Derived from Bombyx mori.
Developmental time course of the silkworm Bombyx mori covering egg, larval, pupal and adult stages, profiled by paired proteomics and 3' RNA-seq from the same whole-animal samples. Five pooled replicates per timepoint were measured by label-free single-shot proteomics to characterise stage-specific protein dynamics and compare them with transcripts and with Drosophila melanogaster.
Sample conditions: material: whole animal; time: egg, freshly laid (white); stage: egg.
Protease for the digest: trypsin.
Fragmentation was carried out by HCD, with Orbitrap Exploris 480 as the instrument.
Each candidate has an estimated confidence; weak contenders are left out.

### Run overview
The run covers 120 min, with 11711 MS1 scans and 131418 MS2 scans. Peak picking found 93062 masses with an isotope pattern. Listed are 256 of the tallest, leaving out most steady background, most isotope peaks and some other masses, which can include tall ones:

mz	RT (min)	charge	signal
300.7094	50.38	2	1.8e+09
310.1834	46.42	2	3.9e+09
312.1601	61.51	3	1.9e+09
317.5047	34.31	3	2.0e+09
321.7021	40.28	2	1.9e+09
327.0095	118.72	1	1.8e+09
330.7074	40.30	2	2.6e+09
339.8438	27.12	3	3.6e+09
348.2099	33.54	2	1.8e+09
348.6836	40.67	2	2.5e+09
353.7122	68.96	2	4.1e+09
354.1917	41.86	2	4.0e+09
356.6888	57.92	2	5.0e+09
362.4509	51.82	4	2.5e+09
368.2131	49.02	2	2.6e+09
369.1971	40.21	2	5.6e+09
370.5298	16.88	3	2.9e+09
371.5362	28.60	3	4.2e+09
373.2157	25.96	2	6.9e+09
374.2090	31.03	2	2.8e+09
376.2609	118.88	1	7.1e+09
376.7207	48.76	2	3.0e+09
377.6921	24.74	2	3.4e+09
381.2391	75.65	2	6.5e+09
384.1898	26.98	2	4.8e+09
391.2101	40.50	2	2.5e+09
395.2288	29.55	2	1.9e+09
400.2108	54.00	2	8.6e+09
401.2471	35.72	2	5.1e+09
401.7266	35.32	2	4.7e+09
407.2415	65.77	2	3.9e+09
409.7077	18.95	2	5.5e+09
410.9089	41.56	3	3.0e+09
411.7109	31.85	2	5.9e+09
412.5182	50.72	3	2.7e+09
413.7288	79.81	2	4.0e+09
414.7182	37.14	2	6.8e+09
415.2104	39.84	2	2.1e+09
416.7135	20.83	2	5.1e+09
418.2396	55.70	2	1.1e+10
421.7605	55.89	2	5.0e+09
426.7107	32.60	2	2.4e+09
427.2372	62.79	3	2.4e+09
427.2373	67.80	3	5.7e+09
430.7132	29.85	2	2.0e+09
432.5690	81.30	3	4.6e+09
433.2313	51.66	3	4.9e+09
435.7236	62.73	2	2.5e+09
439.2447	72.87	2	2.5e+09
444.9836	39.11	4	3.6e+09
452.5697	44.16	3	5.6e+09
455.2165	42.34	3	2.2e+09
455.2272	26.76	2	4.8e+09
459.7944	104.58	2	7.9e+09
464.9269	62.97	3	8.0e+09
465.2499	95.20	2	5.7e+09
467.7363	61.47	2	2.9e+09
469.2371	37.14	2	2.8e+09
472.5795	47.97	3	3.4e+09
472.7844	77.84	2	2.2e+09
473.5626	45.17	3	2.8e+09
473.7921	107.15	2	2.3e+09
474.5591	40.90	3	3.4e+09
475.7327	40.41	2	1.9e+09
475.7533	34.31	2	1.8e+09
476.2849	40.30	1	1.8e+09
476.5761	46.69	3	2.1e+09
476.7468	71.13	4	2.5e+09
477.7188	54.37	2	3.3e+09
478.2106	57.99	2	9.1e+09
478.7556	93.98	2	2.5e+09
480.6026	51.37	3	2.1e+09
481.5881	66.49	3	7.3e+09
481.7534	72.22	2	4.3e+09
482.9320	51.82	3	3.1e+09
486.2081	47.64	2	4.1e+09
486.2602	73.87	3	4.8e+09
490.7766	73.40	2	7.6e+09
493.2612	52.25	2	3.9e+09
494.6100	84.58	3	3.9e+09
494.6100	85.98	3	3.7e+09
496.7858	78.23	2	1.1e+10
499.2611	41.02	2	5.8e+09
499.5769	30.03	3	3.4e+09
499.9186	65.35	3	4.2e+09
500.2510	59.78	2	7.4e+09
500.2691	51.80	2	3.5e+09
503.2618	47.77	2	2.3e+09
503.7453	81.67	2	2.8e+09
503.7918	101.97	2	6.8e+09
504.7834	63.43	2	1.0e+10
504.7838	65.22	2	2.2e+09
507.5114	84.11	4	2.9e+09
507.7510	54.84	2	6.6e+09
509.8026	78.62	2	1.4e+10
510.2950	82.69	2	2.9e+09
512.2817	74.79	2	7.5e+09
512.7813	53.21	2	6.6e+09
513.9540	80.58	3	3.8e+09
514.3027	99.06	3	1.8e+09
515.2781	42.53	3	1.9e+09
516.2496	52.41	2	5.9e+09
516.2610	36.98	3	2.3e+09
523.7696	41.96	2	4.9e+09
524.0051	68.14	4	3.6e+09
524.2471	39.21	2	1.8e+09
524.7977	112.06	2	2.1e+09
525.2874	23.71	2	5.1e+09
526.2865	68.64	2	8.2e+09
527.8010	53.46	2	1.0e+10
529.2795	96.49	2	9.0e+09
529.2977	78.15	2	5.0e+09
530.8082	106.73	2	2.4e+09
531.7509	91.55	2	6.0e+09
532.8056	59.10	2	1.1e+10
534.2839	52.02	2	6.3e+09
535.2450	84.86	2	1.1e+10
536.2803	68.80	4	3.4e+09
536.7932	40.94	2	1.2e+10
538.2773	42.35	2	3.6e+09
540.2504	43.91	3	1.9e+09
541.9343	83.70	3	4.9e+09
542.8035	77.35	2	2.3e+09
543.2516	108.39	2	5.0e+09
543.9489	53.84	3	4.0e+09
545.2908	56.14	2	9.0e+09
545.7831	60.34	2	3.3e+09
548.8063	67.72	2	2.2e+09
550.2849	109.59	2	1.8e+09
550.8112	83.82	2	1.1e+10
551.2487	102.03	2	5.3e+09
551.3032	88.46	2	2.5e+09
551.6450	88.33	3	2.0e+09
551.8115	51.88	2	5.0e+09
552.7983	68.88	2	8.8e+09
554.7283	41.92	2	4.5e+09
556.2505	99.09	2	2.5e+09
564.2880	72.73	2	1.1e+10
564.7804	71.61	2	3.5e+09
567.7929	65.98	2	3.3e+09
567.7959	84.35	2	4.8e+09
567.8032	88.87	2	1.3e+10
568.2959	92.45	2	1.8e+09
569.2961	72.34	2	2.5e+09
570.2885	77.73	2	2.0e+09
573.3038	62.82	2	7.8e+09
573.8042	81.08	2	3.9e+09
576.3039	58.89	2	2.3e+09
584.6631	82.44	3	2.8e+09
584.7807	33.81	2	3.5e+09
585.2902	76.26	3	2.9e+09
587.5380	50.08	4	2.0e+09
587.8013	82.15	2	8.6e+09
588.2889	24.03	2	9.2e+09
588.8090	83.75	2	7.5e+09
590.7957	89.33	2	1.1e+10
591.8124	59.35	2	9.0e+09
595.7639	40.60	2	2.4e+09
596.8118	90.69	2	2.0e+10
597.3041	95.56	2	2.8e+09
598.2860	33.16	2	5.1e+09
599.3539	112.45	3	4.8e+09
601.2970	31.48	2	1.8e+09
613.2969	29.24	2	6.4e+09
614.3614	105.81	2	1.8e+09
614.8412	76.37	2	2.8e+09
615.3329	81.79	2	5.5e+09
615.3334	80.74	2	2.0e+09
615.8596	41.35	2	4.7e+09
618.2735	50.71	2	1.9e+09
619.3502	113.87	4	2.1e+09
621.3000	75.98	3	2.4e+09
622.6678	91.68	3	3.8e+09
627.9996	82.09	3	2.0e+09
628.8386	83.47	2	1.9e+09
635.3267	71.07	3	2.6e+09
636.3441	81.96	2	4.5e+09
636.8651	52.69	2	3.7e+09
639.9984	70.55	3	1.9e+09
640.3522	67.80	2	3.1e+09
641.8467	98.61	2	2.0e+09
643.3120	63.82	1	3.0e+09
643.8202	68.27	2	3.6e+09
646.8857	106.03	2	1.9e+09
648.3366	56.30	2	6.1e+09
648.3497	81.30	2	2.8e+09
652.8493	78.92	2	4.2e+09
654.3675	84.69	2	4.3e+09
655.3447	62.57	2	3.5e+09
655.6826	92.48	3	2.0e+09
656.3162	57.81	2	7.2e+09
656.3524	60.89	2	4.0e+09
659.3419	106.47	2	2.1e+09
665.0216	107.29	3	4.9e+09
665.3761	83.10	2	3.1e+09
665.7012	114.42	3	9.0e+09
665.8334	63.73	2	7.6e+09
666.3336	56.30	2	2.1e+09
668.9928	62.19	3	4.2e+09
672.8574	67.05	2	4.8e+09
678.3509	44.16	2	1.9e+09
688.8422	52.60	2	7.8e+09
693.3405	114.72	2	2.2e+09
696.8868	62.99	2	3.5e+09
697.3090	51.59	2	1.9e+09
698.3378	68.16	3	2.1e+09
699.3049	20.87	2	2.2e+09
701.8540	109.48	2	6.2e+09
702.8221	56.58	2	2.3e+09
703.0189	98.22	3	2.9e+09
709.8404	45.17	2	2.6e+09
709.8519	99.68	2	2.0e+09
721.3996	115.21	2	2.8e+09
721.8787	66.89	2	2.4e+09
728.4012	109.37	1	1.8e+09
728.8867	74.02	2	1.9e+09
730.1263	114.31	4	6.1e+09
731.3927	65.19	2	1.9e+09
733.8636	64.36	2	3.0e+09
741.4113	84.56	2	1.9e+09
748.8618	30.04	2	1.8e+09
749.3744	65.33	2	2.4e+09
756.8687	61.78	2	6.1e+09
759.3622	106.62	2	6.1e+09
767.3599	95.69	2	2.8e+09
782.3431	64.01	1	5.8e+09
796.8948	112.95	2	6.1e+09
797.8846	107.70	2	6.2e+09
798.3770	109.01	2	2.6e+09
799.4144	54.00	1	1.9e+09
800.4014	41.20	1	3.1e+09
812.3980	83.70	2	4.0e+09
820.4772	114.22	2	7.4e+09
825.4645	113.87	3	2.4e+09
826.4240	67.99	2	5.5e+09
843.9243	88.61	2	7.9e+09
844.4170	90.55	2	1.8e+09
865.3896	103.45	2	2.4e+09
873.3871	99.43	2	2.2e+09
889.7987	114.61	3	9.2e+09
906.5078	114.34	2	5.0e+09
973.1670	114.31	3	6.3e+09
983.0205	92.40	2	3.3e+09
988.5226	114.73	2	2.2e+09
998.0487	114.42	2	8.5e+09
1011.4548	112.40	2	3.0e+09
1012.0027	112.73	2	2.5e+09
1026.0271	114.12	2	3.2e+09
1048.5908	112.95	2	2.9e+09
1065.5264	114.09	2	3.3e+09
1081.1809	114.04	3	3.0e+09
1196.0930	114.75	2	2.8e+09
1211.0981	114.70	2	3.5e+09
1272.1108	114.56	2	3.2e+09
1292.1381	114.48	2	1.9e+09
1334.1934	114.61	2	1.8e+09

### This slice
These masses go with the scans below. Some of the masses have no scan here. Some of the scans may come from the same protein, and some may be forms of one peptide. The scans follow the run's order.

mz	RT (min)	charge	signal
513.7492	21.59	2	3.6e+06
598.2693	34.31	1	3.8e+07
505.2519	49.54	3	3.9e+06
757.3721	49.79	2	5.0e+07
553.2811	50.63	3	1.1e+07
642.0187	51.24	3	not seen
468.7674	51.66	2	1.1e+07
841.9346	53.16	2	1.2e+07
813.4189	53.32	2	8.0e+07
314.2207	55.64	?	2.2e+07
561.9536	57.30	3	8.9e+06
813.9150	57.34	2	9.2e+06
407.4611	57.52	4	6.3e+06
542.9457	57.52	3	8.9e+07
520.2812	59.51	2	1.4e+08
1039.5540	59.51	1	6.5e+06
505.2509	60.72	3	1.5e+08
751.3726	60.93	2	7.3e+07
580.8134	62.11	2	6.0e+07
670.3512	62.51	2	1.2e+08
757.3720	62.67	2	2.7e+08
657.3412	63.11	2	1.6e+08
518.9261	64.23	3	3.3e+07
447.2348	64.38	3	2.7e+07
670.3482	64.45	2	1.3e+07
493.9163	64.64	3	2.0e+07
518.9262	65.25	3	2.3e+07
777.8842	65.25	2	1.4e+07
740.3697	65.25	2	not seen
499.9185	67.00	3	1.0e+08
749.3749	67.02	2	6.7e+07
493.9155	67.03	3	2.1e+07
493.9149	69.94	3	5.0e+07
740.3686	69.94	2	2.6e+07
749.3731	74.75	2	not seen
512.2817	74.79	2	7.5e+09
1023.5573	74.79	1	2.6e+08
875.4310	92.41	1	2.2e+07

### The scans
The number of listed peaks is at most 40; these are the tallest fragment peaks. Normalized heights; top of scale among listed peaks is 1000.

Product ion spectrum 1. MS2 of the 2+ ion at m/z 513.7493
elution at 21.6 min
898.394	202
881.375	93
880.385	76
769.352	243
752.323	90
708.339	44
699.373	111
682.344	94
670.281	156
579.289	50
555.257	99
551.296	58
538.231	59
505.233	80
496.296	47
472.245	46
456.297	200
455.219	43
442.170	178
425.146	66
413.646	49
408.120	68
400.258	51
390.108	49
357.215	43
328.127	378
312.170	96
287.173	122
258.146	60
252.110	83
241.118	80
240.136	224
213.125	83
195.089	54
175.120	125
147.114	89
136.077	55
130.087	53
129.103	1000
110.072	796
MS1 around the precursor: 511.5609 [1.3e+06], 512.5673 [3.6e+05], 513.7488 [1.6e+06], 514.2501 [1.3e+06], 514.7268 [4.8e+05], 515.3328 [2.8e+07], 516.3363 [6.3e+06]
Proposed sequence: KEVDINHGD (confident)
Matched peaks: 110.072 -> immonium H; 195.089 -> internal-HG; 240.136 -> b2-H2O; 241.118 -> b2-NH3; 252.110 -> internal-NH; 258.146 -> b2; 328.127 -> y3; 357.215 -> b3; 425.146 -> y4-NH3; 442.170 -> y4; 455.219 -> b4-NH3; 472.245 -> b4; 505.233 -> prec-NH3++; 538.231 -> y5-NH3; 555.257 -> y5; 670.281 -> y6; 682.344 -> b6-NH3; 699.373 -> b6; 752.323 -> y7-NH3; 769.352 -> y7; 880.385 -> y8-H2O; 881.375 -> y8-NH3; 898.394 -> y8

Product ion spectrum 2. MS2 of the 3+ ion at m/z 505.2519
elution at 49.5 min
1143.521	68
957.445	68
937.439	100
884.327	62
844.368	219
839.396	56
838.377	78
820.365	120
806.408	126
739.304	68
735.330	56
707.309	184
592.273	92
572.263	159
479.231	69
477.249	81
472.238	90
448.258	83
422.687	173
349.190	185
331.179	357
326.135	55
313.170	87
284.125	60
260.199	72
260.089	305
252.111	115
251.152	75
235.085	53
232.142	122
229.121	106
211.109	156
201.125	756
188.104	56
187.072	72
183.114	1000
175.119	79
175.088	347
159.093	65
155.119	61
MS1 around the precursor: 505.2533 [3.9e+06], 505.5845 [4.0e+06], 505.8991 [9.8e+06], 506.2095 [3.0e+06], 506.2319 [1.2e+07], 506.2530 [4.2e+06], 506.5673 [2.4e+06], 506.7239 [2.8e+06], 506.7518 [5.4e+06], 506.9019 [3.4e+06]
Proposed sequence: EVDINHGDSVVW(ox)K (possible)
Matched peaks: 159.093 -> immonium W; 201.125 -> a2; 211.109 -> b2-H2O; 229.121 -> b2; 260.089 -> internal-GDS; 326.135 -> b3-H2O; 331.179 -> y2-H2O; 349.190 -> y2; 448.258 -> y3; 472.238 -> y8++; 806.408 -> y7

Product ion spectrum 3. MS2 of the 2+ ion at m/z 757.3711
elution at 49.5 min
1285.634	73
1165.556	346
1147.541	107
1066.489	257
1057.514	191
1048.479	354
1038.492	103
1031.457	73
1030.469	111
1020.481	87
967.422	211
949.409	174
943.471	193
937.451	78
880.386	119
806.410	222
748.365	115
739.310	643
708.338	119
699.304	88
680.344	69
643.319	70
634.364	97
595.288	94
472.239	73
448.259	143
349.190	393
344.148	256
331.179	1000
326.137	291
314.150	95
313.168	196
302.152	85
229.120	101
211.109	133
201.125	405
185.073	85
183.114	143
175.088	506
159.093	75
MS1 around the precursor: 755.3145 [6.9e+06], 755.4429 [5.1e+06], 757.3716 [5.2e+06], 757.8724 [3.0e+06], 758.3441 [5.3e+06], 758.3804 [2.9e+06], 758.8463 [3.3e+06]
Proposed sequence: EVDINHGDSVVW(ox)K (likely)
Matched peaks: 159.093 -> immonium W; 201.125 -> a2; 211.109 -> b2-H2O; 229.120 -> b2; 302.152 -> internal-VW(ox); 326.137 -> b3-H2O; 331.179 -> y2-H2O; 344.148 -> b3; 349.190 -> y2; 448.259 -> y3; 472.239 -> y8++; 634.364 -> y5; 643.319 -> y11++; 680.344 -> a6; 708.338 -> b6; 748.365 -> prec-H2O++; 806.410 -> y7; 880.386 -> b8; 943.471 -> y8; 949.409 -> b9-H2O; 967.422 -> b9; 1038.492 -> a10; 1048.479 -> b10-H2O; 1057.514 -> y9; 1066.489 -> b10; 1147.541 -> b11-H2O; 1165.556 -> b11; 1285.634 -> y11

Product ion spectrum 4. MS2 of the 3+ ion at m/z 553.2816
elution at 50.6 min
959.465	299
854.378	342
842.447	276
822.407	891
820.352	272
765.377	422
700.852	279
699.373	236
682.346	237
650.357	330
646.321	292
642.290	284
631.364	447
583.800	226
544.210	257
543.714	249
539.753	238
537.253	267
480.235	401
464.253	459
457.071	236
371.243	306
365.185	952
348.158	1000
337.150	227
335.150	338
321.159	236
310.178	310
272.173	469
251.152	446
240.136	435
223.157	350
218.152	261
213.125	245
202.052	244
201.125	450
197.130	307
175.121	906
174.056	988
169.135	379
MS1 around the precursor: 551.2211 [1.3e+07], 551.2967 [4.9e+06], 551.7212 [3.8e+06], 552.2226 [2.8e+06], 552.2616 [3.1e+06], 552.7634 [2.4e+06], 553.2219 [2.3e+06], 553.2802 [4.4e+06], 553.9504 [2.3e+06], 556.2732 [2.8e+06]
Proposed sequence: KEVDINHGDSVVW(diox)K (probable)
Matched peaks: 240.136 -> b2-H2O; 348.158 -> y2-NH3; 365.185 -> y2; 464.253 -> y3; 480.235 -> y8++; 537.253 -> y9++; 539.753 -> b10-NH3++; 650.357 -> y5; 682.346 -> b6-NH3; 699.373 -> b6; 700.852 -> y12++; 765.377 -> y6; 822.407 -> y7; 959.465 -> y8

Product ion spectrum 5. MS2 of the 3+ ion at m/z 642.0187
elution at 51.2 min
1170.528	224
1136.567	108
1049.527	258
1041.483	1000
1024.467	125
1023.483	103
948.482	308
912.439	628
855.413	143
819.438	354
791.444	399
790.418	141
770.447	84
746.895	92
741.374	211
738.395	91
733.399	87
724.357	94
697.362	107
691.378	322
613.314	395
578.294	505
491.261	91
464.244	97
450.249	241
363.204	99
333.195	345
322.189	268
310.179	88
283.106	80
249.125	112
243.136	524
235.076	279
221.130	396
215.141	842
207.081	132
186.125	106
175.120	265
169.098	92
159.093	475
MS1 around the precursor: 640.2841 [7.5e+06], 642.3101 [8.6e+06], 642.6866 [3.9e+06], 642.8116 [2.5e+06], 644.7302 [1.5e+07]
Proposed sequence: LK(cam)KEVDINHGDSVVWK (unlikely) or LKK(cam)EVDINHGDSVVWK (unlikely)
Matched peaks, taking the likeliest candidate: 159.093 -> immonium W; 333.195 -> y2; 464.244 -> y8++; 697.362 -> b12++; 733.399 -> y6; 738.395 -> b13-NH3++; 746.895 -> b13++; 770.447 -> b6; 790.418 -> y7

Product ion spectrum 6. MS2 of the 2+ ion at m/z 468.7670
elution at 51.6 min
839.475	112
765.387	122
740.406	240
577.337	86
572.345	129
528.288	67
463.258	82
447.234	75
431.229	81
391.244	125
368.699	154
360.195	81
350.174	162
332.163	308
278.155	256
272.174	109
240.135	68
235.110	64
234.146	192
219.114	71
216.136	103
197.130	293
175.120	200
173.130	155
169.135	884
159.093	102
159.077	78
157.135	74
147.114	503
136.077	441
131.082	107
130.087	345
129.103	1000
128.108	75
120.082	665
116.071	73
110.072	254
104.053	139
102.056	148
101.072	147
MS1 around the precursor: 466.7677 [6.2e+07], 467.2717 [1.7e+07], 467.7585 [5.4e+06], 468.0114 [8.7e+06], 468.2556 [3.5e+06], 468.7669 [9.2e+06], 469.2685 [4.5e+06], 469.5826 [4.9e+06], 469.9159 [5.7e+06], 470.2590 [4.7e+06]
Proposed sequence: PVYSVIMK (confident)
Matched peaks: 104.053 -> immonium M; 129.103 -> y1-H2O; 130.087 -> y1-NH3; 136.077 -> immonium Y; 147.114 -> y1; 169.135 -> a2; 197.130 -> b2; 278.155 -> y2; 332.163 -> internal-VYS-H2O; 350.174 -> internal-VYS; 360.195 -> b3; 391.244 -> y3; 463.258 -> internal-YSVI; 528.288 -> b5-H2O; 577.337 -> y5; 740.406 -> y6; 839.475 -> y7

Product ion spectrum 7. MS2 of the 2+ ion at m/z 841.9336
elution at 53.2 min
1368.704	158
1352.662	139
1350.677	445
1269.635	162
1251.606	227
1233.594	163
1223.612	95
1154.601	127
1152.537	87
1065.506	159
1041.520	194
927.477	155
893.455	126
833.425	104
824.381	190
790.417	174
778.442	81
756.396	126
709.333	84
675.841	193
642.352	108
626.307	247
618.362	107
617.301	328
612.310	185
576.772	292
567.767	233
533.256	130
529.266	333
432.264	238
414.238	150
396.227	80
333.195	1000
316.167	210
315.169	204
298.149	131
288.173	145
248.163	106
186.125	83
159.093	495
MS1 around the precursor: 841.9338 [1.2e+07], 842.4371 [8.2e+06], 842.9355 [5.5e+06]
Proposed sequence: K(cam)EVDINHGDSVVWK (possible) or (cam)-KEVDINHGDSVVWK (possible)
Matched peaks, taking the likeliest candidate: 159.093 -> immonium W; 315.169 -> b2; 316.167 -> y2-NH3; 333.195 -> y2; 396.227 -> b3-H2O; 414.238 -> b3; 432.264 -> y3; 529.266 -> b4; 533.256 -> b9++; 567.767 -> b10-H2O++; 576.772 -> b10++; 617.301 -> b11-H2O++; 618.362 -> y5; 626.307 -> b11++; 642.352 -> b5; 675.841 -> b12++; 756.396 -> b6; 790.417 -> y7; 833.425 -> prec-NH3++; 893.455 -> b7; 927.477 -> y8; 1041.520 -> y9; 1065.506 -> b9; 1152.537 -> b10; 1154.601 -> y10; 1223.612 -> a11; 1233.594 -> b11-H2O; 1251.606 -> b11; 1269.635 -> y11; 1350.677 -> b12; 1368.704 -> y12

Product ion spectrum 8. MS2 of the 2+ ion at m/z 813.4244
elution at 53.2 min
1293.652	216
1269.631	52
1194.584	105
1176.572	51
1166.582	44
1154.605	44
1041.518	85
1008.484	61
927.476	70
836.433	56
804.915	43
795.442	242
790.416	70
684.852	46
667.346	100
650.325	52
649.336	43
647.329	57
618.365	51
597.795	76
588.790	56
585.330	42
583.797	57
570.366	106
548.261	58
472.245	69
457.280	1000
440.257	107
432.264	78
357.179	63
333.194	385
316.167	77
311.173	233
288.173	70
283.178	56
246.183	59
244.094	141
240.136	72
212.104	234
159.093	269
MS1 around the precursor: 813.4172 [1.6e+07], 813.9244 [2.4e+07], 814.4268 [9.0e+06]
Compared with scan 4, the neutral mass is about 31.99 Da lighter. Shifted by that mass: that scan's y2 to 333.194, y3 to 432.264, y5 to 618.365, y7 to 790.416, y8 to 927.476.
Proposed sequence: KEVDINHGDSVVWK (confident)
Matched peaks: 159.093 -> immonium W; 240.136 -> b2-H2O; 316.167 -> y2-NH3; 333.194 -> y2; 432.264 -> y3; 472.245 -> b4; 548.261 -> b10++; 585.330 -> b5; 588.790 -> b11-H2O++; 597.795 -> b11++; 618.365 -> y5; 647.329 -> b12++; 684.852 -> y12++; 790.416 -> y7; 804.915 -> prec-NH3++; 836.433 -> b7; 927.476 -> y8; 1008.484 -> b9; 1041.518 -> y9; 1154.605 -> y10; 1166.582 -> a11; 1176.572 -> b11-H2O; 1194.584 -> b11; 1269.631 -> y11; 1293.652 -> b12

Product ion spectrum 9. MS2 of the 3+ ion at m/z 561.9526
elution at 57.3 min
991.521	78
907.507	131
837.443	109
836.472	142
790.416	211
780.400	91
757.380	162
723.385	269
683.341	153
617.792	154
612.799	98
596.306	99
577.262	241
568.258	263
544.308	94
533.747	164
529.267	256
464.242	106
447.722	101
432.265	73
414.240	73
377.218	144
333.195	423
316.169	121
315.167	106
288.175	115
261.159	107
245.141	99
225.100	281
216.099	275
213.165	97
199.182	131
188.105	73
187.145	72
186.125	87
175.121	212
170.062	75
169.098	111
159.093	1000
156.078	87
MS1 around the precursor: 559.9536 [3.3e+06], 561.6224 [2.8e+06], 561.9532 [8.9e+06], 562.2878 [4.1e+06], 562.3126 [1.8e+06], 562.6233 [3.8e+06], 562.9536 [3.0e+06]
Proposed sequence: K(cm)EVDINHGDSVVWK (possible)
Matched peaks: 159.093 -> immonium W; 316.169 -> y2-NH3; 333.195 -> y2; 432.265 -> y3; 447.722 -> b7++; 464.242 -> y8++; 533.747 -> b9++; 568.258 -> b10-H2O++; 577.262 -> b10++; 617.792 -> b11-H2O++; 757.380 -> b6; 790.416 -> y7

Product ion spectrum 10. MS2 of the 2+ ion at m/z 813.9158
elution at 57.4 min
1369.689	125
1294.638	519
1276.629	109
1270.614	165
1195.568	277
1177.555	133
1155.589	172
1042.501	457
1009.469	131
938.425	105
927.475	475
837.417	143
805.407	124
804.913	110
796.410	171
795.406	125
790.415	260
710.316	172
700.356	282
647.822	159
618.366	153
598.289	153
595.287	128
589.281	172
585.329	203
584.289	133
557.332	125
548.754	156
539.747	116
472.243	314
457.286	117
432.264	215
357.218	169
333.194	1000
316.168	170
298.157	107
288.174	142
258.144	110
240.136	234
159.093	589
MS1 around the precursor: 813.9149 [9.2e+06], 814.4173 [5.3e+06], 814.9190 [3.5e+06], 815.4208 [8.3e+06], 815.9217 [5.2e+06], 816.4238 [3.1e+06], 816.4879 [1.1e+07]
Against scan 8, this peptide measures about 0.98 Da heavier. Recurring here: that scan's b4, b5, y2, y3, y5, y7 and y8. Shifted by that mass, divided by the ion's charge: that scan's b7 to 837.417, b9 to 1009.469, b10++ to 548.754, b11 to 1195.568, b11++ to 598.289.
Proposed sequence: KEVDIN(deam)HGDSVVWK (confident)
Matched peaks: 159.093 -> immonium W; 240.136 -> b2-H2O; 258.144 -> b2; 316.168 -> y2-NH3; 333.194 -> y2; 357.218 -> b3; 432.264 -> y3; 472.243 -> b4; 539.747 -> b10-H2O++; 548.754 -> b10++; 557.332 -> a5; 585.329 -> b5; 589.281 -> b11-H2O++; 598.289 -> b11++; 618.366 -> y5; 647.822 -> b12++; 700.356 -> b6; 790.415 -> y7; 804.913 -> prec-H2O++; 805.407 -> prec-NH3++; 837.417 -> b7; 927.475 -> y8; 1009.469 -> b9; 1042.501 -> y9; 1155.589 -> y10; 1177.555 -> b11-H2O; 1195.568 -> b11; 1270.614 -> y11; 1276.629 -> b12-H2O; 1294.638 -> b12; 1369.689 -> y12

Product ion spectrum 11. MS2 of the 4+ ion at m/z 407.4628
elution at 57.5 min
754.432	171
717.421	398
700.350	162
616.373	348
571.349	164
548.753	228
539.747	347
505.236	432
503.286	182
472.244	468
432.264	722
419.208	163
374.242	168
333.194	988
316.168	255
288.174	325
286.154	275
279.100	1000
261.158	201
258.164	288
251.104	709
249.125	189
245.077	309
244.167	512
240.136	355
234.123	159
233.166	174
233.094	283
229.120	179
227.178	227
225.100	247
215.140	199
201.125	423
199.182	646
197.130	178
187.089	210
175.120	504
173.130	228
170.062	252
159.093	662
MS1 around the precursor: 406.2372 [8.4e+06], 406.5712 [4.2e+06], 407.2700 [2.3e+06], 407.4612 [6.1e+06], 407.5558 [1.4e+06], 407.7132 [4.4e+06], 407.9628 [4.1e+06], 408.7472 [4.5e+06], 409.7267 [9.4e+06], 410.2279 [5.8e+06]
Same neutral mass as scan 10, at another charge and at about the same time. Shared peaks include scan 10's b4, b6, b10++, y2 and y3.
Proposed sequence: KEVDIN(deam)HGDSVVWK (probable)
Matched peaks: 159.093 -> immonium W; 240.136 -> b2-H2O; 316.168 -> y2-NH3; 333.194 -> y2; 419.208 -> b7++; 432.264 -> y3; 472.244 -> b4; 505.236 -> b9++; 539.747 -> b10-H2O++; 548.753 -> b10++; 700.350 -> b6

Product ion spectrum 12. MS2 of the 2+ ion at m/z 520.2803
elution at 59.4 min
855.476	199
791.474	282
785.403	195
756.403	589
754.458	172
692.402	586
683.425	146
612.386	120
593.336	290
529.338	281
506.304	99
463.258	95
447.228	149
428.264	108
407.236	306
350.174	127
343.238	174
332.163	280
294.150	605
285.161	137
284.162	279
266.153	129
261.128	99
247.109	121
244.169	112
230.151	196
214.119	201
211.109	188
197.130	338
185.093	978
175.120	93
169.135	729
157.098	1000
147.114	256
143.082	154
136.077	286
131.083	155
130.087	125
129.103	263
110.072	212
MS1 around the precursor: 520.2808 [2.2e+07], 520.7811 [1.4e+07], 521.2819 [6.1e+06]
Proposed sequence: SPVYSVIM(ox)K (confident)
Matched peaks: 129.103 -> y1-H2O; 130.087 -> y1-NH3; 136.077 -> immonium Y; 147.114 -> y1; 157.098 -> a2; 169.135 -> internal-PV-CO; 185.093 -> b2; 197.130 -> internal-PV; 230.151 -> y2-CH4SO; 261.128 -> internal-IM(ox); 266.153 -> b3-H2O; 284.162 -> b3; 294.150 -> y2; 332.163 -> internal-VYS-H2O; 343.238 -> y3-CH4SO; 350.174 -> internal-VYS; 407.236 -> y3; 447.228 -> b4; 463.258 -> internal-YSVI; 506.304 -> y4; 529.338 -> y5-CH4SO; 593.336 -> y5; 692.402 -> y6-CH4SO; 756.403 -> y6; 791.474 -> y7-CH4SO; 855.476 -> y7

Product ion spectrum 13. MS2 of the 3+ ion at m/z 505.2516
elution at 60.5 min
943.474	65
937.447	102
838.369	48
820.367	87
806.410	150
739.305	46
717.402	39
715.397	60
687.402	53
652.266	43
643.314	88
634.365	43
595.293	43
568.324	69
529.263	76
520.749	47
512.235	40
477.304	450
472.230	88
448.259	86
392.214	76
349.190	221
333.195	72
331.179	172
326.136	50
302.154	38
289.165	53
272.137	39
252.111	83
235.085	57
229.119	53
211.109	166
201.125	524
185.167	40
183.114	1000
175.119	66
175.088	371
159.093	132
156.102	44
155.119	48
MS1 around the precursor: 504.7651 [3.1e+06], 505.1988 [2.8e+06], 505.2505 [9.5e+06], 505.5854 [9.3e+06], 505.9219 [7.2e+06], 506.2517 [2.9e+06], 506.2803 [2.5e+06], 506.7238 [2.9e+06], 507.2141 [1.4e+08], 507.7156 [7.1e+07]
Proposed sequence: EVDINHGDSVVW(ox)K (likely)
Matched peaks: 159.093 -> immonium W; 201.125 -> a2; 211.109 -> b2-H2O; 229.119 -> b2; 326.136 -> b3-H2O; 331.179 -> y2-H2O; 349.190 -> y2; 448.259 -> y3; 472.230 -> y8++; 520.749 -> y9-NH3++; 529.263 -> y9++; 634.365 -> y5; 643.314 -> y11++; 806.410 -> y7; 943.474 -> y8

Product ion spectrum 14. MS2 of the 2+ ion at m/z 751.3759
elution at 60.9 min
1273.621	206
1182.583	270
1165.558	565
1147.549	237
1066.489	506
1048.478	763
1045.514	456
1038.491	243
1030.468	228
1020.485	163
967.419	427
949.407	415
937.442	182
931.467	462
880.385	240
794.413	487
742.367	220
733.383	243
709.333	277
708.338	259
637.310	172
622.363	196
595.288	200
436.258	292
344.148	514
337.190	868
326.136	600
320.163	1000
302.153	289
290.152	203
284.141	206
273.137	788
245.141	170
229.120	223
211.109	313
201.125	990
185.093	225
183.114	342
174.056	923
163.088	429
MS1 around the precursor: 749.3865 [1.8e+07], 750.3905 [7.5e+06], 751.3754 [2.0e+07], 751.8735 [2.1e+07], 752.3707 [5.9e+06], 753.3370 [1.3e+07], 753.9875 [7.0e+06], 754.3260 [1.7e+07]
Proposed sequence: EVDINHGDSVVW(kyn)K (likely)
Matched peaks: 201.125 -> a2; 211.109 -> b2-H2O; 229.120 -> b2; 290.152 -> internal-VW(kyn); 320.163 -> y2-NH3; 326.136 -> b3-H2O; 337.190 -> y2; 344.148 -> b3; 436.258 -> y3; 622.363 -> y5; 708.338 -> b6; 742.367 -> prec-H2O++; 794.413 -> y7; 880.385 -> b8; 931.467 -> y8; 949.407 -> b9-H2O; 967.419 -> b9; 1038.491 -> a10; 1045.514 -> y9; 1048.478 -> b10-H2O; 1066.489 -> b10; 1147.549 -> b11-H2O; 1165.558 -> b11; 1273.621 -> y11

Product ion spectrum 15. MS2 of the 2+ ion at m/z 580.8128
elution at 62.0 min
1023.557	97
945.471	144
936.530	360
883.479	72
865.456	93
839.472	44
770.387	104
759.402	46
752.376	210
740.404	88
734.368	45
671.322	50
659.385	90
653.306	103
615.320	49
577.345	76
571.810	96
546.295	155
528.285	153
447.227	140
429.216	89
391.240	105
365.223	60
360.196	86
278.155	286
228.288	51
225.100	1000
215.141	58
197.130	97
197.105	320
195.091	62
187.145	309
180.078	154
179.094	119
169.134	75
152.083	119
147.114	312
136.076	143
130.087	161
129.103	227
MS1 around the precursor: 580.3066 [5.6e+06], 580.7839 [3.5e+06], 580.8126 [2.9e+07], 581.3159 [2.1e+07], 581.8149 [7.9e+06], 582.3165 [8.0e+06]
Compared with scan 6, the neutral mass is about 224.09 Da heavier. The peaks in common include that scan's y1, y2, y3, y5, y6 and y7.
Proposed sequence: HSPVYSVIMK (confident)
Matched peaks: 129.103 -> y1-H2O; 130.087 -> y1-NH3; 136.076 -> immonium Y; 147.114 -> y1; 169.134 -> internal-PV-CO; 197.105 -> a2; 197.130 -> internal-PV; 225.100 -> b2; 278.155 -> y2; 360.196 -> internal-PVY; 391.240 -> y3; 447.227 -> internal-SPVY; 546.295 -> internal-PVYSV; 571.810 -> prec-H2O++; 577.345 -> y5; 653.306 -> b6-H2O; 659.385 -> internal-PVYSVI; 671.322 -> b6; 740.404 -> y6; 752.376 -> b7-H2O; 770.387 -> b7; 839.472 -> y7; 865.456 -> b8-H2O; 883.479 -> b8; 936.530 -> y8; 1023.557 -> y9

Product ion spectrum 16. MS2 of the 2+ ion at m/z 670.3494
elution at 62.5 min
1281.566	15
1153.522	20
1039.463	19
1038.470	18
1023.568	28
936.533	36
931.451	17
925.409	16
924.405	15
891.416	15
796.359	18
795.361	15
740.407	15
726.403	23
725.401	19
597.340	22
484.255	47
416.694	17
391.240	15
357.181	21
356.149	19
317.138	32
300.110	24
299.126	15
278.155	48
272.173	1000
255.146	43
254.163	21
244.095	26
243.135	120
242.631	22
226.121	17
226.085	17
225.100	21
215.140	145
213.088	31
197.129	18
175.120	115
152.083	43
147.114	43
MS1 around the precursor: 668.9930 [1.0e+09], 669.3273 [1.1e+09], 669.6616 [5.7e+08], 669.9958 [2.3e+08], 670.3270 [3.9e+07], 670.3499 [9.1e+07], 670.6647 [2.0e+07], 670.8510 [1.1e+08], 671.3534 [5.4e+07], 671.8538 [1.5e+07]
Proposed sequence: (ac)-HHSPVYSVIMK (possible)
Matched peaks: 147.114 -> y1; 152.083 -> a1; 278.155 -> y2; 299.126 -> b2-H2O; 317.138 -> b2; 391.240 -> y3; 416.694 -> b7-H2O++; 740.407 -> y6; 931.451 -> b8-H2O; 936.533 -> y8; 1023.568 -> y9

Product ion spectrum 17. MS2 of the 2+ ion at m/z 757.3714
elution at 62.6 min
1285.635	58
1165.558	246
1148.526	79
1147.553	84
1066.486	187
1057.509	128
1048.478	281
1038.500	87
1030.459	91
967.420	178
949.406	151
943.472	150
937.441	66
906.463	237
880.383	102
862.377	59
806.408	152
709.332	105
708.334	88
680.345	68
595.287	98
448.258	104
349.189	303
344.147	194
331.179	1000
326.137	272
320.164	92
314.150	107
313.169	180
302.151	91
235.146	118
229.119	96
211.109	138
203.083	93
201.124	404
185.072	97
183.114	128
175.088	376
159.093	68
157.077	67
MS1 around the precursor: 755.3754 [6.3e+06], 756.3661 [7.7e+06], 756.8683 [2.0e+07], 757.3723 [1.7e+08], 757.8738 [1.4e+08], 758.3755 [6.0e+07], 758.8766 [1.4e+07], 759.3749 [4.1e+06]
Proposed sequence: EVDINHGDSVVW(ox)K (unlikely)
Matched peaks: 159.093 -> immonium W; 201.124 -> a2; 211.109 -> b2-H2O; 229.119 -> b2; 302.151 -> internal-VW(ox); 326.137 -> b3-H2O; 331.179 -> y2-H2O; 344.147 -> b3; 349.189 -> y2; 448.258 -> y3; 680.345 -> a6; 708.334 -> b6; 806.408 -> y7; 862.377 -> b8-H2O; 880.383 -> b8; 943.472 -> y8; 949.406 -> b9-H2O; 967.420 -> b9; 1048.478 -> b10-H2O; 1057.509 -> y9; 1066.486 -> b10; 1147.553 -> b11-H2O; 1148.526 -> b11-NH3; 1165.558 -> b11; 1285.635 -> y11

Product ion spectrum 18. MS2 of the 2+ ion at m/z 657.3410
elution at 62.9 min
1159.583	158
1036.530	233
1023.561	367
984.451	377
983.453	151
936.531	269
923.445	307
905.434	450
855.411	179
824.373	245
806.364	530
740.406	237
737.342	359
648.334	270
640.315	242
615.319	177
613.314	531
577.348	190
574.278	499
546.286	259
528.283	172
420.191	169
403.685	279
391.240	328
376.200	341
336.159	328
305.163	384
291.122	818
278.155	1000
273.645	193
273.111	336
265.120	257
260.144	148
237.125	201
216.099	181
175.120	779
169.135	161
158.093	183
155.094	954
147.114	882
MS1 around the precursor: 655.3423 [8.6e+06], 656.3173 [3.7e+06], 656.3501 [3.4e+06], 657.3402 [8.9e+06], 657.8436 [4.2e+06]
Proposed sequence: HH(ox)SPVYSVIMK (possible) or H(ox)HSPVYSVIMK (unlikely)
Matched peaks, taking the likeliest candidate: 147.114 -> y1; 260.144 -> y2-H2O; 273.111 -> b2-H2O; 278.155 -> y2; 291.122 -> b2; 391.240 -> y3; 403.685 -> b7-H2O++; 546.286 -> a5; 574.278 -> b5; 648.334 -> prec-H2O++; 737.342 -> b6; 740.406 -> y6; 806.364 -> b7-H2O; 824.373 -> b7; 905.434 -> b8-H2O; 923.445 -> b8; 936.531 -> y8; 1023.561 -> y9; 1036.530 -> b9; 1159.583 -> y10-NH3

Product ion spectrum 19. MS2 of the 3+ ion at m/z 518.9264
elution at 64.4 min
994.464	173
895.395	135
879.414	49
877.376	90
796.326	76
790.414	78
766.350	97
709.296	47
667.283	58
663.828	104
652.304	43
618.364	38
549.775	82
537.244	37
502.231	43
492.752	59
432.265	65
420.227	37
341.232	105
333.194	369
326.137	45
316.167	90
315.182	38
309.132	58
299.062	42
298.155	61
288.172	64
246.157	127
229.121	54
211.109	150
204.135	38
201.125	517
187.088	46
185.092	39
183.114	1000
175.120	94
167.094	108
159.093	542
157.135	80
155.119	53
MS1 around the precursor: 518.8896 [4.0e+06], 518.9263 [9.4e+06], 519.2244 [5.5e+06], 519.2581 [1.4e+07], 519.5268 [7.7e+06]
Against scan 8, this peptide measures about 71.08 Da lighter. Shared peaks include scan 8's y2, y3, y5 and y7.
Proposed sequence: EVDINH(cam)GDSVVWK (likely) or EVDINHGD(cam)SVVWK (unlikely)
Matched peaks, taking the likeliest candidate: 159.093 -> immonium W; 201.125 -> a2; 211.109 -> b2-H2O; 229.121 -> b2; 309.132 -> internal-NH(cam); 315.182 -> y2-H2O; 316.167 -> y2-NH3; 326.137 -> b3-H2O; 333.194 -> y2; 432.265 -> y3; 492.752 -> y8++; 537.244 -> internal-DINH(cam); 549.775 -> y9++; 618.364 -> y5; 663.828 -> y11++; 790.414 -> y7

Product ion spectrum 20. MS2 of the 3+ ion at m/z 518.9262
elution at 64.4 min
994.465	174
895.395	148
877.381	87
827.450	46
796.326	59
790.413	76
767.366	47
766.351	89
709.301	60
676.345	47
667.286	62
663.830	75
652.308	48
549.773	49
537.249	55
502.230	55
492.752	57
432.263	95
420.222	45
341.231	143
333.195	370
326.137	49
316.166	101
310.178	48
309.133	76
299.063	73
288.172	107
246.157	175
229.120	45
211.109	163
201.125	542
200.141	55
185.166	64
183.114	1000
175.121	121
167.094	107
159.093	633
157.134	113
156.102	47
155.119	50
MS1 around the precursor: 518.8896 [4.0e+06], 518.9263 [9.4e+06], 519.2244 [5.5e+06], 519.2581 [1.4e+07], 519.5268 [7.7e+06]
Compared with scan 8, the neutral mass is about 71.08 Da lighter. Shared peaks include that scan's y2, y3 and y7.
Proposed sequence: EVDINH(cam)GDSVVWK (likely) or EVDINHGD(cam)SVVWK (unlikely)
Matched peaks, taking the likeliest candidate: 159.093 -> immonium W; 201.125 -> a2; 211.109 -> b2-H2O; 229.120 -> b2; 309.133 -> internal-NH(cam); 316.166 -> y2-NH3; 326.137 -> b3-H2O; 333.195 -> y2; 432.263 -> y3; 492.752 -> y8++; 537.249 -> internal-DINH(cam); 549.773 -> y9++; 663.830 -> y11++; 790.413 -> y7

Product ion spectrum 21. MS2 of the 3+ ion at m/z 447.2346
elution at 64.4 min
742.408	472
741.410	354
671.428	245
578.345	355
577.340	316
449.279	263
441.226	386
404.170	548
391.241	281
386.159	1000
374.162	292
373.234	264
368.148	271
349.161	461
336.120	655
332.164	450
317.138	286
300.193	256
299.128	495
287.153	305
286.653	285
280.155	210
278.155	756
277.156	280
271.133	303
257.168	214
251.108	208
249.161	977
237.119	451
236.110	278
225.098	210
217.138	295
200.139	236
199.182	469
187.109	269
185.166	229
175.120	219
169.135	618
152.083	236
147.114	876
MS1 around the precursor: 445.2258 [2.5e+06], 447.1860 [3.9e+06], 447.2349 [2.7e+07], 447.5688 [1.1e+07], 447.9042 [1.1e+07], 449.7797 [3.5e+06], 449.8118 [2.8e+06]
Compared with scan 15, the neutral mass is about 179.07 Da heavier. Recurring here: scan 15's y1, y2, y3 and y5. Moved by the same mass: scan 15's b2 to 404.170 (b3 here).
Proposed sequence: (ac)-HHSPVYSVIMK (probable)
Matched peaks: 147.114 -> y1; 152.083 -> a1; 278.155 -> y2; 299.128 -> b2-H2O; 300.193 -> internal-SVI; 317.138 -> b2; 386.159 -> b3-H2O; 391.241 -> y3; 404.170 -> b3; 577.340 -> y5

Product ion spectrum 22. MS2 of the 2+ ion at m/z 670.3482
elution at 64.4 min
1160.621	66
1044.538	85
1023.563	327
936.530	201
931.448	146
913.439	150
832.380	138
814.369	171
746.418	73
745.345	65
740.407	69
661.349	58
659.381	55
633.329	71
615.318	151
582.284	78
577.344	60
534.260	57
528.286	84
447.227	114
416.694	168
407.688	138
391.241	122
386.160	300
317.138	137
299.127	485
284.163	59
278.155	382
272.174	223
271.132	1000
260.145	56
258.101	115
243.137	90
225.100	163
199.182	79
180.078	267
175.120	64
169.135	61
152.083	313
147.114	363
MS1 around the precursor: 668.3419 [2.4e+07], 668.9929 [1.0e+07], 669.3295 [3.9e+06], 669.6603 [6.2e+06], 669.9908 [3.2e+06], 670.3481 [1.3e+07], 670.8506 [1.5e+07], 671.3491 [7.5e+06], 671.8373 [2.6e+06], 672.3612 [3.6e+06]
Same neutral mass as scan 21, at another charge and at about the same time. Shared peaks include that scan's b2, y1, y2, y3 and y5.
Proposed sequence: (ac)-HHSPVYSVIMK (probable)
Matched peaks: 147.114 -> y1; 152.083 -> a1; 180.078 -> b1; 225.100 -> internal-HS; 260.145 -> y2-H2O; 278.155 -> y2; 284.163 -> internal-SPV; 299.127 -> b2-H2O; 317.138 -> b2; 386.160 -> b3-H2O; 391.241 -> y3; 416.694 -> b7-H2O++; 447.227 -> internal-SPVY; 577.344 -> y5; 582.284 -> b5-H2O; 659.381 -> internal-PVYSVI; 661.349 -> prec-H2O++; 740.407 -> y6; 745.345 -> b6-H2O; 832.380 -> b7-H2O; 931.448 -> b8-H2O; 936.530 -> y8; 1023.563 -> y9; 1044.538 -> b9-H2O; 1160.621 -> y10

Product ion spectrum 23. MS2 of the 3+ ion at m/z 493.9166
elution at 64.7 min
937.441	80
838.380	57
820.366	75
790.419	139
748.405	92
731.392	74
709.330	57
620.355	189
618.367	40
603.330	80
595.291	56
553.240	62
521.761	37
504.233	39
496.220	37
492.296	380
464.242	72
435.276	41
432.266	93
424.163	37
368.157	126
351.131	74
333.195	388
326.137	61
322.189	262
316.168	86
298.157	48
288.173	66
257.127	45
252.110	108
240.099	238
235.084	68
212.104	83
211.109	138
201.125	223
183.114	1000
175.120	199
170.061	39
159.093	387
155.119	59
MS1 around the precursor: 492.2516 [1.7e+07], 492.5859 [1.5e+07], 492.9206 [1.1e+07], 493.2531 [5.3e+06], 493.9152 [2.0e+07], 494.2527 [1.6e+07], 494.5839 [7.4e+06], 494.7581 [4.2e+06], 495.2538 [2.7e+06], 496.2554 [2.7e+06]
Compared with scan 8, this peptide measures about 146.11 Da lighter. Recurring here: scan 8's y2, y3, y5 and y7. Shifted by that mass: that scan's b4 to 326.137 (b3 here).
Proposed sequence: (pyro)-EVDINHGDSVVWK (likely)
Matched peaks: 159.093 -> immonium W; 183.114 -> a2; 211.109 -> b2; 252.110 -> internal-NH; 316.168 -> y2-NH3; 326.137 -> b3; 333.195 -> y2; 424.163 -> internal-NHGD; 432.266 -> y3; 464.242 -> y8++; 618.367 -> y5; 790.419 -> y7

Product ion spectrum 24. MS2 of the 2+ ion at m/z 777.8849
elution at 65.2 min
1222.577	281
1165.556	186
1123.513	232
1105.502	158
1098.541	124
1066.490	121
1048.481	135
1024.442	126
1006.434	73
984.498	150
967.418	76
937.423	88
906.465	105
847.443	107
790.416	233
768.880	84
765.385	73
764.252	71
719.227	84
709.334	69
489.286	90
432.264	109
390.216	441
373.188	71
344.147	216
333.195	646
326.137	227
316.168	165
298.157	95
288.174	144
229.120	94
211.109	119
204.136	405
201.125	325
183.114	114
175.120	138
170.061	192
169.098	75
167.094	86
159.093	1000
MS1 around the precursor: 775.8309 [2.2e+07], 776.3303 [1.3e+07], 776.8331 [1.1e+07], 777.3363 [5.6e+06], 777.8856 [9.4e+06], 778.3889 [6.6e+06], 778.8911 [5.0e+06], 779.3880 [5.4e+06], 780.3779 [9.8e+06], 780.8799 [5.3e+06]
Proposed sequence: EVDINHGDSVVWK(cam) (possible) or EVDINH(cam)GDSVVWK (unlikely)
Matched peaks, taking the likeliest candidate: 159.093 -> immonium W; 201.125 -> a2; 204.136 -> y1; 211.109 -> b2-H2O; 229.120 -> b2; 326.137 -> b3-H2O; 344.147 -> b3; 373.188 -> y2-NH3; 390.216 -> y2; 489.286 -> y3; 768.880 -> prec-H2O++; 790.416 -> y6; 847.443 -> y7; 967.418 -> b9; 984.498 -> y8; 1048.481 -> b10-H2O; 1066.490 -> b10; 1098.541 -> y9; 1165.556 -> b11

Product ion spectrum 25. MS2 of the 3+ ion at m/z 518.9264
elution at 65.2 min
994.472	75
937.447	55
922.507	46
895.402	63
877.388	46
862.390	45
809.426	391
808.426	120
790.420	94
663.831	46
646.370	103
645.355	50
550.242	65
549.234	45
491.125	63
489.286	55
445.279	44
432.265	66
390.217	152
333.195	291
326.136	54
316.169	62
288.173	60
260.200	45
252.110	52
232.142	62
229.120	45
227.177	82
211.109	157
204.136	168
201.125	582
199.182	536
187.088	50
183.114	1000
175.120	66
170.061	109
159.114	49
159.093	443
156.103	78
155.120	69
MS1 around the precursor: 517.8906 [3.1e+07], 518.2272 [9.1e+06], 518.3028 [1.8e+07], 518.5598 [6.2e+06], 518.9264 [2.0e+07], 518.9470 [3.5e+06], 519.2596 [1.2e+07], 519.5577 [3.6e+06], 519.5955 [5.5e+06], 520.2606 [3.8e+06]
Proposed sequence: EVDINH(cam)GDSVVWK (unlikely) or EVDINHGDSVVWK(cam) (unlikely)
Matched peaks, taking the likeliest candidate: 159.093 -> immonium W; 201.125 -> a2; 211.109 -> b2-H2O; 229.120 -> b2; 316.169 -> y2-NH3; 326.136 -> b3-H2O; 333.195 -> y2; 432.265 -> y3; 663.831 -> y11++; 790.420 -> y7

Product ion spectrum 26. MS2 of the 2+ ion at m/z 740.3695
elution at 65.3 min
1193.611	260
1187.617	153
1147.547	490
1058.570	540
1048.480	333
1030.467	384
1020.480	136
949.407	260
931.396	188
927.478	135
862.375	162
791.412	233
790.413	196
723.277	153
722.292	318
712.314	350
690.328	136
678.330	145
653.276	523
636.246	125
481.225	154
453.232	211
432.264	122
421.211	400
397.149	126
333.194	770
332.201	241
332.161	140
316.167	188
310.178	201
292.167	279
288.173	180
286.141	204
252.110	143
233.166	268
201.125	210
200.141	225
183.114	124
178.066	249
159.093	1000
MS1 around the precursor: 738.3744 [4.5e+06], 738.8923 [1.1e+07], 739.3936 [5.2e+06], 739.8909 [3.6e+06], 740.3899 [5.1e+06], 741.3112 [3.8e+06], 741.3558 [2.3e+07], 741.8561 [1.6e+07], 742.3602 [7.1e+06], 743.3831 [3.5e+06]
Relative to scan 8, this peptide measures about 146.11 Da lighter. Shared peaks include that scan's y2, y3, y7 and y8. Shifted by that mass: that scan's b7 to 690.328 (b6 here), b9 to 862.375 (b8 here), b11 to 1048.480 (b10 here), b12 to 1147.547 (b11 here).
Proposed sequence: (pyro)-EVDINHGDSVVWK (possible)
Matched peaks: 159.093 -> immonium W; 183.114 -> a2; 252.110 -> internal-NH; 316.167 -> y2-NH3; 333.194 -> y2; 397.149 -> internal-HGDS; 421.211 -> b4-H2O; 432.264 -> y3; 690.328 -> b6; 790.413 -> y7; 862.375 -> b8; 927.478 -> y8; 931.396 -> b9-H2O; 949.407 -> b9; 1020.480 -> a10; 1030.467 -> b10-H2O; 1048.480 -> b10; 1147.547 -> b11

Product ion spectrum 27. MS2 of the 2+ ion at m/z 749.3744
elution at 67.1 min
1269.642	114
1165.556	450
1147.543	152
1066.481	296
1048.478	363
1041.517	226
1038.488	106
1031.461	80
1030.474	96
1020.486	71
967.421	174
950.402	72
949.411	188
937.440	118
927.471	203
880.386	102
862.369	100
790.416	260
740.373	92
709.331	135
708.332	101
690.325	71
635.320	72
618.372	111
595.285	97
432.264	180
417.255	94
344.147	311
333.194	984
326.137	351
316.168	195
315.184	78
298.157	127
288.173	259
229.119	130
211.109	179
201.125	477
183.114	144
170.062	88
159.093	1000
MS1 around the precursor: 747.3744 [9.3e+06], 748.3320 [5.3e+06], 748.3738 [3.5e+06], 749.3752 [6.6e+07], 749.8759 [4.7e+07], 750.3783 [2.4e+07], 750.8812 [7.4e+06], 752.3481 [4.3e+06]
Compared with scan 8, this peptide measures about 128.10 Da lighter. Shared peaks include that scan's y2, y3, y5, y7, y8, y9 and y11. Shifted by that mass: scan 8's b4 to 344.147 (b3 here), b7 to 708.332 (b6 here), b9 to 880.386 (b8 here), b11 to 1066.481 (b10 here), b12 to 1165.556 (b11 here).
Proposed sequence: EVDINHGDSVVWK (confident)
Matched peaks: 159.093 -> immonium W; 201.125 -> a2; 211.109 -> b2-H2O; 229.119 -> b2; 315.184 -> y2-H2O; 316.168 -> y2-NH3; 326.137 -> b3-H2O; 333.194 -> y2; 344.147 -> b3; 432.264 -> y3; 618.372 -> y5; 635.320 -> y11++; 690.325 -> b6-H2O; 708.332 -> b6; 740.373 -> prec-H2O++; 790.416 -> y7; 862.369 -> b8-H2O; 880.386 -> b8; 927.471 -> y8; 949.411 -> b9-H2O; 950.402 -> b9-NH3; 967.421 -> b9; 1038.488 -> a10; 1041.517 -> y9; 1048.478 -> b10-H2O; 1066.481 -> b10; 1147.543 -> b11-H2O; 1165.556 -> b11; 1269.642 -> y11

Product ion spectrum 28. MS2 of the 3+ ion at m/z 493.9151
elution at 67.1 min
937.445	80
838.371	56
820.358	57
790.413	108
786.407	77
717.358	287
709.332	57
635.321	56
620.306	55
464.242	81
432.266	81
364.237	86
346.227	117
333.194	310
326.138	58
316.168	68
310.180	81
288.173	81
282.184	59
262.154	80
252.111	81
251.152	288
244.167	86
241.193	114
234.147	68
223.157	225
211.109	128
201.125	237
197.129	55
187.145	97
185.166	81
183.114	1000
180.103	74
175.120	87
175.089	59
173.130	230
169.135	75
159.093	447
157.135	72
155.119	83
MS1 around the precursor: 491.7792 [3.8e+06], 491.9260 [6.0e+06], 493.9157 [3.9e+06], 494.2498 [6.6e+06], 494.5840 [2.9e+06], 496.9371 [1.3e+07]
Relative to scan 27, this peptide measures about 18.01 Da lighter. Shared peaks include that scan's y2, y3, y7 and y11++. Shifted by that mass: that scan's b2 to 211.109, b3 to 326.138.
Proposed sequence: (pyro)-EVDINHGDSVVWK (likely)
Matched peaks: 159.093 -> immonium W; 183.114 -> a2; 211.109 -> b2; 252.111 -> internal-NH; 316.168 -> y2-NH3; 326.138 -> b3; 333.194 -> y2; 432.266 -> y3; 464.242 -> y8++; 635.321 -> y11++; 790.413 -> y7

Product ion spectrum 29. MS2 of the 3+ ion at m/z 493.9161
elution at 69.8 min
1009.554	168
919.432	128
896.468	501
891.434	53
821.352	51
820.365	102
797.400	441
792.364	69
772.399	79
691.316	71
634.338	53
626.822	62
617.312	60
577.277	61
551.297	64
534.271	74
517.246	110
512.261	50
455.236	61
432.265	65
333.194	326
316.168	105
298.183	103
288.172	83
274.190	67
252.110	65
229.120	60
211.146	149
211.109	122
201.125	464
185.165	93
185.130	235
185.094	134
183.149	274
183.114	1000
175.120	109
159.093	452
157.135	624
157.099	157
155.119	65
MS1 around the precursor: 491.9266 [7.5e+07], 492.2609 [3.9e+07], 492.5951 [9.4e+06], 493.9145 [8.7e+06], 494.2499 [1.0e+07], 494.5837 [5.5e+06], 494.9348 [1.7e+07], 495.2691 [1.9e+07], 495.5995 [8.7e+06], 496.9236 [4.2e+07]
Against scan 27, the neutral mass is about 18.01 Da lighter. Recurring here: scan 27's b2, y2 and y3. Shifted by that mass: scan 27's y7 to 772.399.
Proposed sequence: EVDINHGD(-h2o)SVVWK (possible) or EVDINHGDS(-h2o)VVWK (unlikely)
Matched peaks, taking the likeliest candidate: 159.093 -> immonium W; 201.125 -> a2; 211.109 -> b2-H2O; 229.120 -> b2; 316.168 -> y2-NH3; 333.194 -> y2; 432.265 -> y3; 455.236 -> y8++; 512.261 -> y9++; 617.312 -> y11-H2O++; 691.316 -> b6-NH3; 772.399 -> y7

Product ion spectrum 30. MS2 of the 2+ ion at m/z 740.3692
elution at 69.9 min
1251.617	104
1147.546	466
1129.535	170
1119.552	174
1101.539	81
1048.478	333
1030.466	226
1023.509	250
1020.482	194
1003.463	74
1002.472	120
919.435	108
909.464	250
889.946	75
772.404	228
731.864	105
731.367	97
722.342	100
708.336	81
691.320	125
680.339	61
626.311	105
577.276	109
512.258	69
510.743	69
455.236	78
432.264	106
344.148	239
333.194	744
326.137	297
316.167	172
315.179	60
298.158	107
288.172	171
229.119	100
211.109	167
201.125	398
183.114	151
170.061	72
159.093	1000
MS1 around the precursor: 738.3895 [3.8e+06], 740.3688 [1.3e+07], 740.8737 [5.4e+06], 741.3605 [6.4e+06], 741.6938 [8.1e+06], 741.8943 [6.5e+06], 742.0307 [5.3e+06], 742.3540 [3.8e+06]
Relative to scan 27, the neutral mass is about 18.01 Da lighter. The peaks in common include that scan's b2, b3, b6, y2 and y3. Shifted by that mass: that scan's b10 to 1048.478, b11 to 1147.546, y7 to 772.404, y8 to 909.464, y9 to 1023.509.
Proposed sequence: EVDINHGD(-h2o)SVVWK (possible) or EVDINHGDS(-h2o)VVWK (unlikely)
Matched peaks, taking the likeliest candidate: 159.093 -> immonium W; 201.125 -> a2; 211.109 -> b2-H2O; 229.119 -> b2; 316.167 -> y2-NH3; 326.137 -> b3-H2O; 333.194 -> y2; 344.148 -> b3; 432.264 -> y3; 455.236 -> y8++; 512.258 -> y9++; 626.311 -> y11++; 680.339 -> a6; 708.336 -> b6; 731.367 -> prec-H2O++; 731.864 -> prec-NH3++; 772.404 -> y7; 909.464 -> y8; 1020.482 -> a10; 1023.509 -> y9; 1030.466 -> b10-H2O; 1048.478 -> b10; 1119.552 -> a11; 1129.535 -> b11-H2O; 1147.546 -> b11; 1251.617 -> y11

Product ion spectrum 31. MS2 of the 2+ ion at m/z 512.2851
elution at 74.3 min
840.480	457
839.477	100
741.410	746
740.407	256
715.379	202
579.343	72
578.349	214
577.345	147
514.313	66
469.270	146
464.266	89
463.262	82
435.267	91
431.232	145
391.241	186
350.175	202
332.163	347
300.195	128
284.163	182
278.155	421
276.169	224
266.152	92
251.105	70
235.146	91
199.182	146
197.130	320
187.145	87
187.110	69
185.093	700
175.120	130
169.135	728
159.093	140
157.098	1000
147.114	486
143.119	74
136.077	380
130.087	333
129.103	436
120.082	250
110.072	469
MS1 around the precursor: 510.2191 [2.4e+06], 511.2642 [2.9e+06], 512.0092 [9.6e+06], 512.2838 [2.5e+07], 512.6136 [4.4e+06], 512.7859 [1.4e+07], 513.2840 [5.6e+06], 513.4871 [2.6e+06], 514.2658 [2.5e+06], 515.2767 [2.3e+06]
Against scan 12, the neutral mass is about 15.99 Da lighter. Recurring here: scan 12's b2, b3 and y1. Shifted by that mass: that scan's y2 to 278.155, y3 to 391.241, y5 to 577.345, y6 to 740.407, y7 to 839.477.
Proposed sequence: SPVYSVIMK (confident)
Matched peaks: 129.103 -> y1-H2O; 130.087 -> y1-NH3; 136.077 -> immonium Y; 147.114 -> y1; 157.098 -> a2; 169.135 -> internal-PV-CO; 185.093 -> b2; 187.110 -> internal-SV; 197.130 -> internal-PV; 251.105 -> internal-YS; 266.152 -> b3-H2O; 278.155 -> y2; 284.163 -> b3; 300.195 -> internal-SVI; 332.163 -> internal-VYS-H2O; 350.175 -> internal-VYS; 391.241 -> y3; 431.232 -> internal-SVIM; 463.262 -> internal-YSVI; 577.345 -> y5; 740.407 -> y6; 839.477 -> y7

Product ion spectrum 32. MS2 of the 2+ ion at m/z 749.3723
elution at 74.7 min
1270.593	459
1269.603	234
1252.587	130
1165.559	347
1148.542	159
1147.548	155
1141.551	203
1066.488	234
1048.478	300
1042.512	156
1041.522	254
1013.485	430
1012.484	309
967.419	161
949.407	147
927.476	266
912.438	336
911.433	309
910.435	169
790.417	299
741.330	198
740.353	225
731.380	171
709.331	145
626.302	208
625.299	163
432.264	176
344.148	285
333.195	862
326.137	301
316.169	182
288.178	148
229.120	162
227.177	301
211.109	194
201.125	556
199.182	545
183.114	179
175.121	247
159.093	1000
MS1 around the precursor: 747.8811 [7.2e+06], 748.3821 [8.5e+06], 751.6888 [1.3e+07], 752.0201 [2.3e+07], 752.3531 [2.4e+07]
Same precursor as scan 27, but 8 min later. Shared peaks include that scan's b9, b10, b11, y2, y3, y7, y8 and y9.
Proposed sequence: EVDINHGDSVVWK (confident)
Matched peaks: 159.093 -> immonium W; 201.125 -> a2; 211.109 -> b2-H2O; 229.120 -> b2; 316.169 -> y2-NH3; 326.137 -> b3-H2O; 333.195 -> y2; 344.148 -> b3; 432.264 -> y3; 790.417 -> y7; 927.476 -> y8; 949.407 -> b9-H2O; 967.419 -> b9; 1041.522 -> y9; 1048.478 -> b10-H2O; 1066.488 -> b10; 1147.548 -> b11-H2O; 1148.542 -> b11-NH3; 1165.559 -> b11

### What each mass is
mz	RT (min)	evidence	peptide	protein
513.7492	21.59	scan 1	KEVDINHGD	Egg-specific protein (Q17219)
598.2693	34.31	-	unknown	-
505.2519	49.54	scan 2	EVDINHGDSVVW(ox)K (only a guess)	Egg-specific protein (Q17219), if the peptide is right
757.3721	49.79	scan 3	EVDINHGDSVVW(ox)K (uncertain)	Egg-specific protein (Q17219), if the peptide is right
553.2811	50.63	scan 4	KEVDINHGDSVVW(diox)K	Egg-specific protein (Q17219)
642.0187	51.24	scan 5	LK(cam)KEVDINHGDSVVWK (only a guess)	Egg-specific protein (Q17219), if the peptide is right
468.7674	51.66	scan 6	PVYSVIMK	Egg-specific protein (Q17219)
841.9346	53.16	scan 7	K(cam)EVDINHGDSVVWK (site uncertain)	Egg-specific protein (Q17219)
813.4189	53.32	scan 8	KEVDINHGDSVVWK	Egg-specific protein (Q17219)
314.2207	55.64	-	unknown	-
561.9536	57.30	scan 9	K(cm)EVDINHGDSVVWK (only a guess)	Egg-specific protein (Q17219), if the peptide is right
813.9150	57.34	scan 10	KEVDIN(deam)HGDSVVWK	Egg-specific protein (Q17219)
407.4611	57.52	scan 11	KEVDIN(deam)HGDSVVWK	Egg-specific protein (Q17219)
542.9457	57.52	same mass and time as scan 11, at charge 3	KEVDIN(deam)HGDSVVWK	Egg-specific protein (Q17219)
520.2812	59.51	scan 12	SPVYSVIM(ox)K	Egg-specific protein (Q17219)
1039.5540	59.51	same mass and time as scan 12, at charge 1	SPVYSVIM(ox)K	Egg-specific protein (Q17219)
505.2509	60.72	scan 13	EVDINHGDSVVW(ox)K (uncertain)	Egg-specific protein (Q17219), if the peptide is right
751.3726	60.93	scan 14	EVDINHGDSVVW(kyn)K (uncertain)	Egg-specific protein (Q17219), if the peptide is right
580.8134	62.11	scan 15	HSPVYSVIMK	Egg-specific protein (Q17219)
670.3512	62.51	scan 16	(ac)-HHSPVYSVIMK (only a guess)	Egg-specific protein (Q17219), if the peptide is right
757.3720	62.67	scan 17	EVDINHGDSVVW(ox)K (only a guess)	Egg-specific protein (Q17219), if the peptide is right
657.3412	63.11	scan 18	HH(ox)SPVYSVIMK (only a guess)	Egg-specific protein (Q17219), if the peptide is right
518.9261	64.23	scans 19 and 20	EVDINH(cam)GDSVVWK (uncertain)	Egg-specific protein (Q17219), if the peptide is right
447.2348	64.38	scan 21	(ac)-HHSPVYSVIMK	Egg-specific protein (Q17219)
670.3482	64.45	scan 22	(ac)-HHSPVYSVIMK	Egg-specific protein (Q17219)
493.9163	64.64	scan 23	(pyro)-EVDINHGDSVVWK (uncertain)	Egg-specific protein (Q17219), if the peptide is right
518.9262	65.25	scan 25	EVDINH(cam)GDSVVWK (only a guess)	Egg-specific protein (Q17219), if the peptide is right
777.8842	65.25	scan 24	EVDINHGDSVVWK(cam) (uncertain)	Egg-specific protein (Q17219), if the peptide is right
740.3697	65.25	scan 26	(pyro)-EVDINHGDSVVWK (uncertain)	Egg-specific protein (Q17219), if the peptide is right
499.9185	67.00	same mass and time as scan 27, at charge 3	EVDINHGDSVVWK	Egg-specific protein (Q17219)
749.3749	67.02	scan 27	EVDINHGDSVVWK	Egg-specific protein (Q17219)
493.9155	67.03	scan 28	(pyro)-EVDINHGDSVVWK (uncertain)	Egg-specific protein (Q17219), if the peptide is right
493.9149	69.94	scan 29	EVDINHGD(-h2o)SVVWK (site uncertain)	Egg-specific protein (Q17219)
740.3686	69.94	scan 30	EVDINHGD(-h2o)SVVWK (site uncertain)	Egg-specific protein (Q17219)
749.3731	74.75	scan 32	EVDINHGDSVVWK	Egg-specific protein (Q17219)
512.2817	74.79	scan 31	SPVYSVIMK	Egg-specific protein (Q17219)
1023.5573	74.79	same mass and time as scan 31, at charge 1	SPVYSVIMK	Egg-specific protein (Q17219)
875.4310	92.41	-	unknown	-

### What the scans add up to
- Scans 1, 4, 6, 7, 8, 10, 11, 12, 15, 21, 22, 27, 29, 30, 31 and 32: 7 peptides of Egg-specific protein (693022, Q17219). These scans cover residues 106-116 and 119-132 of its 559 residues. Scans 2, 3, 5, 9, 13, 14, 16, 17, 18, 19, 20, 23, 24, 25, 26 and 28 may belong here too.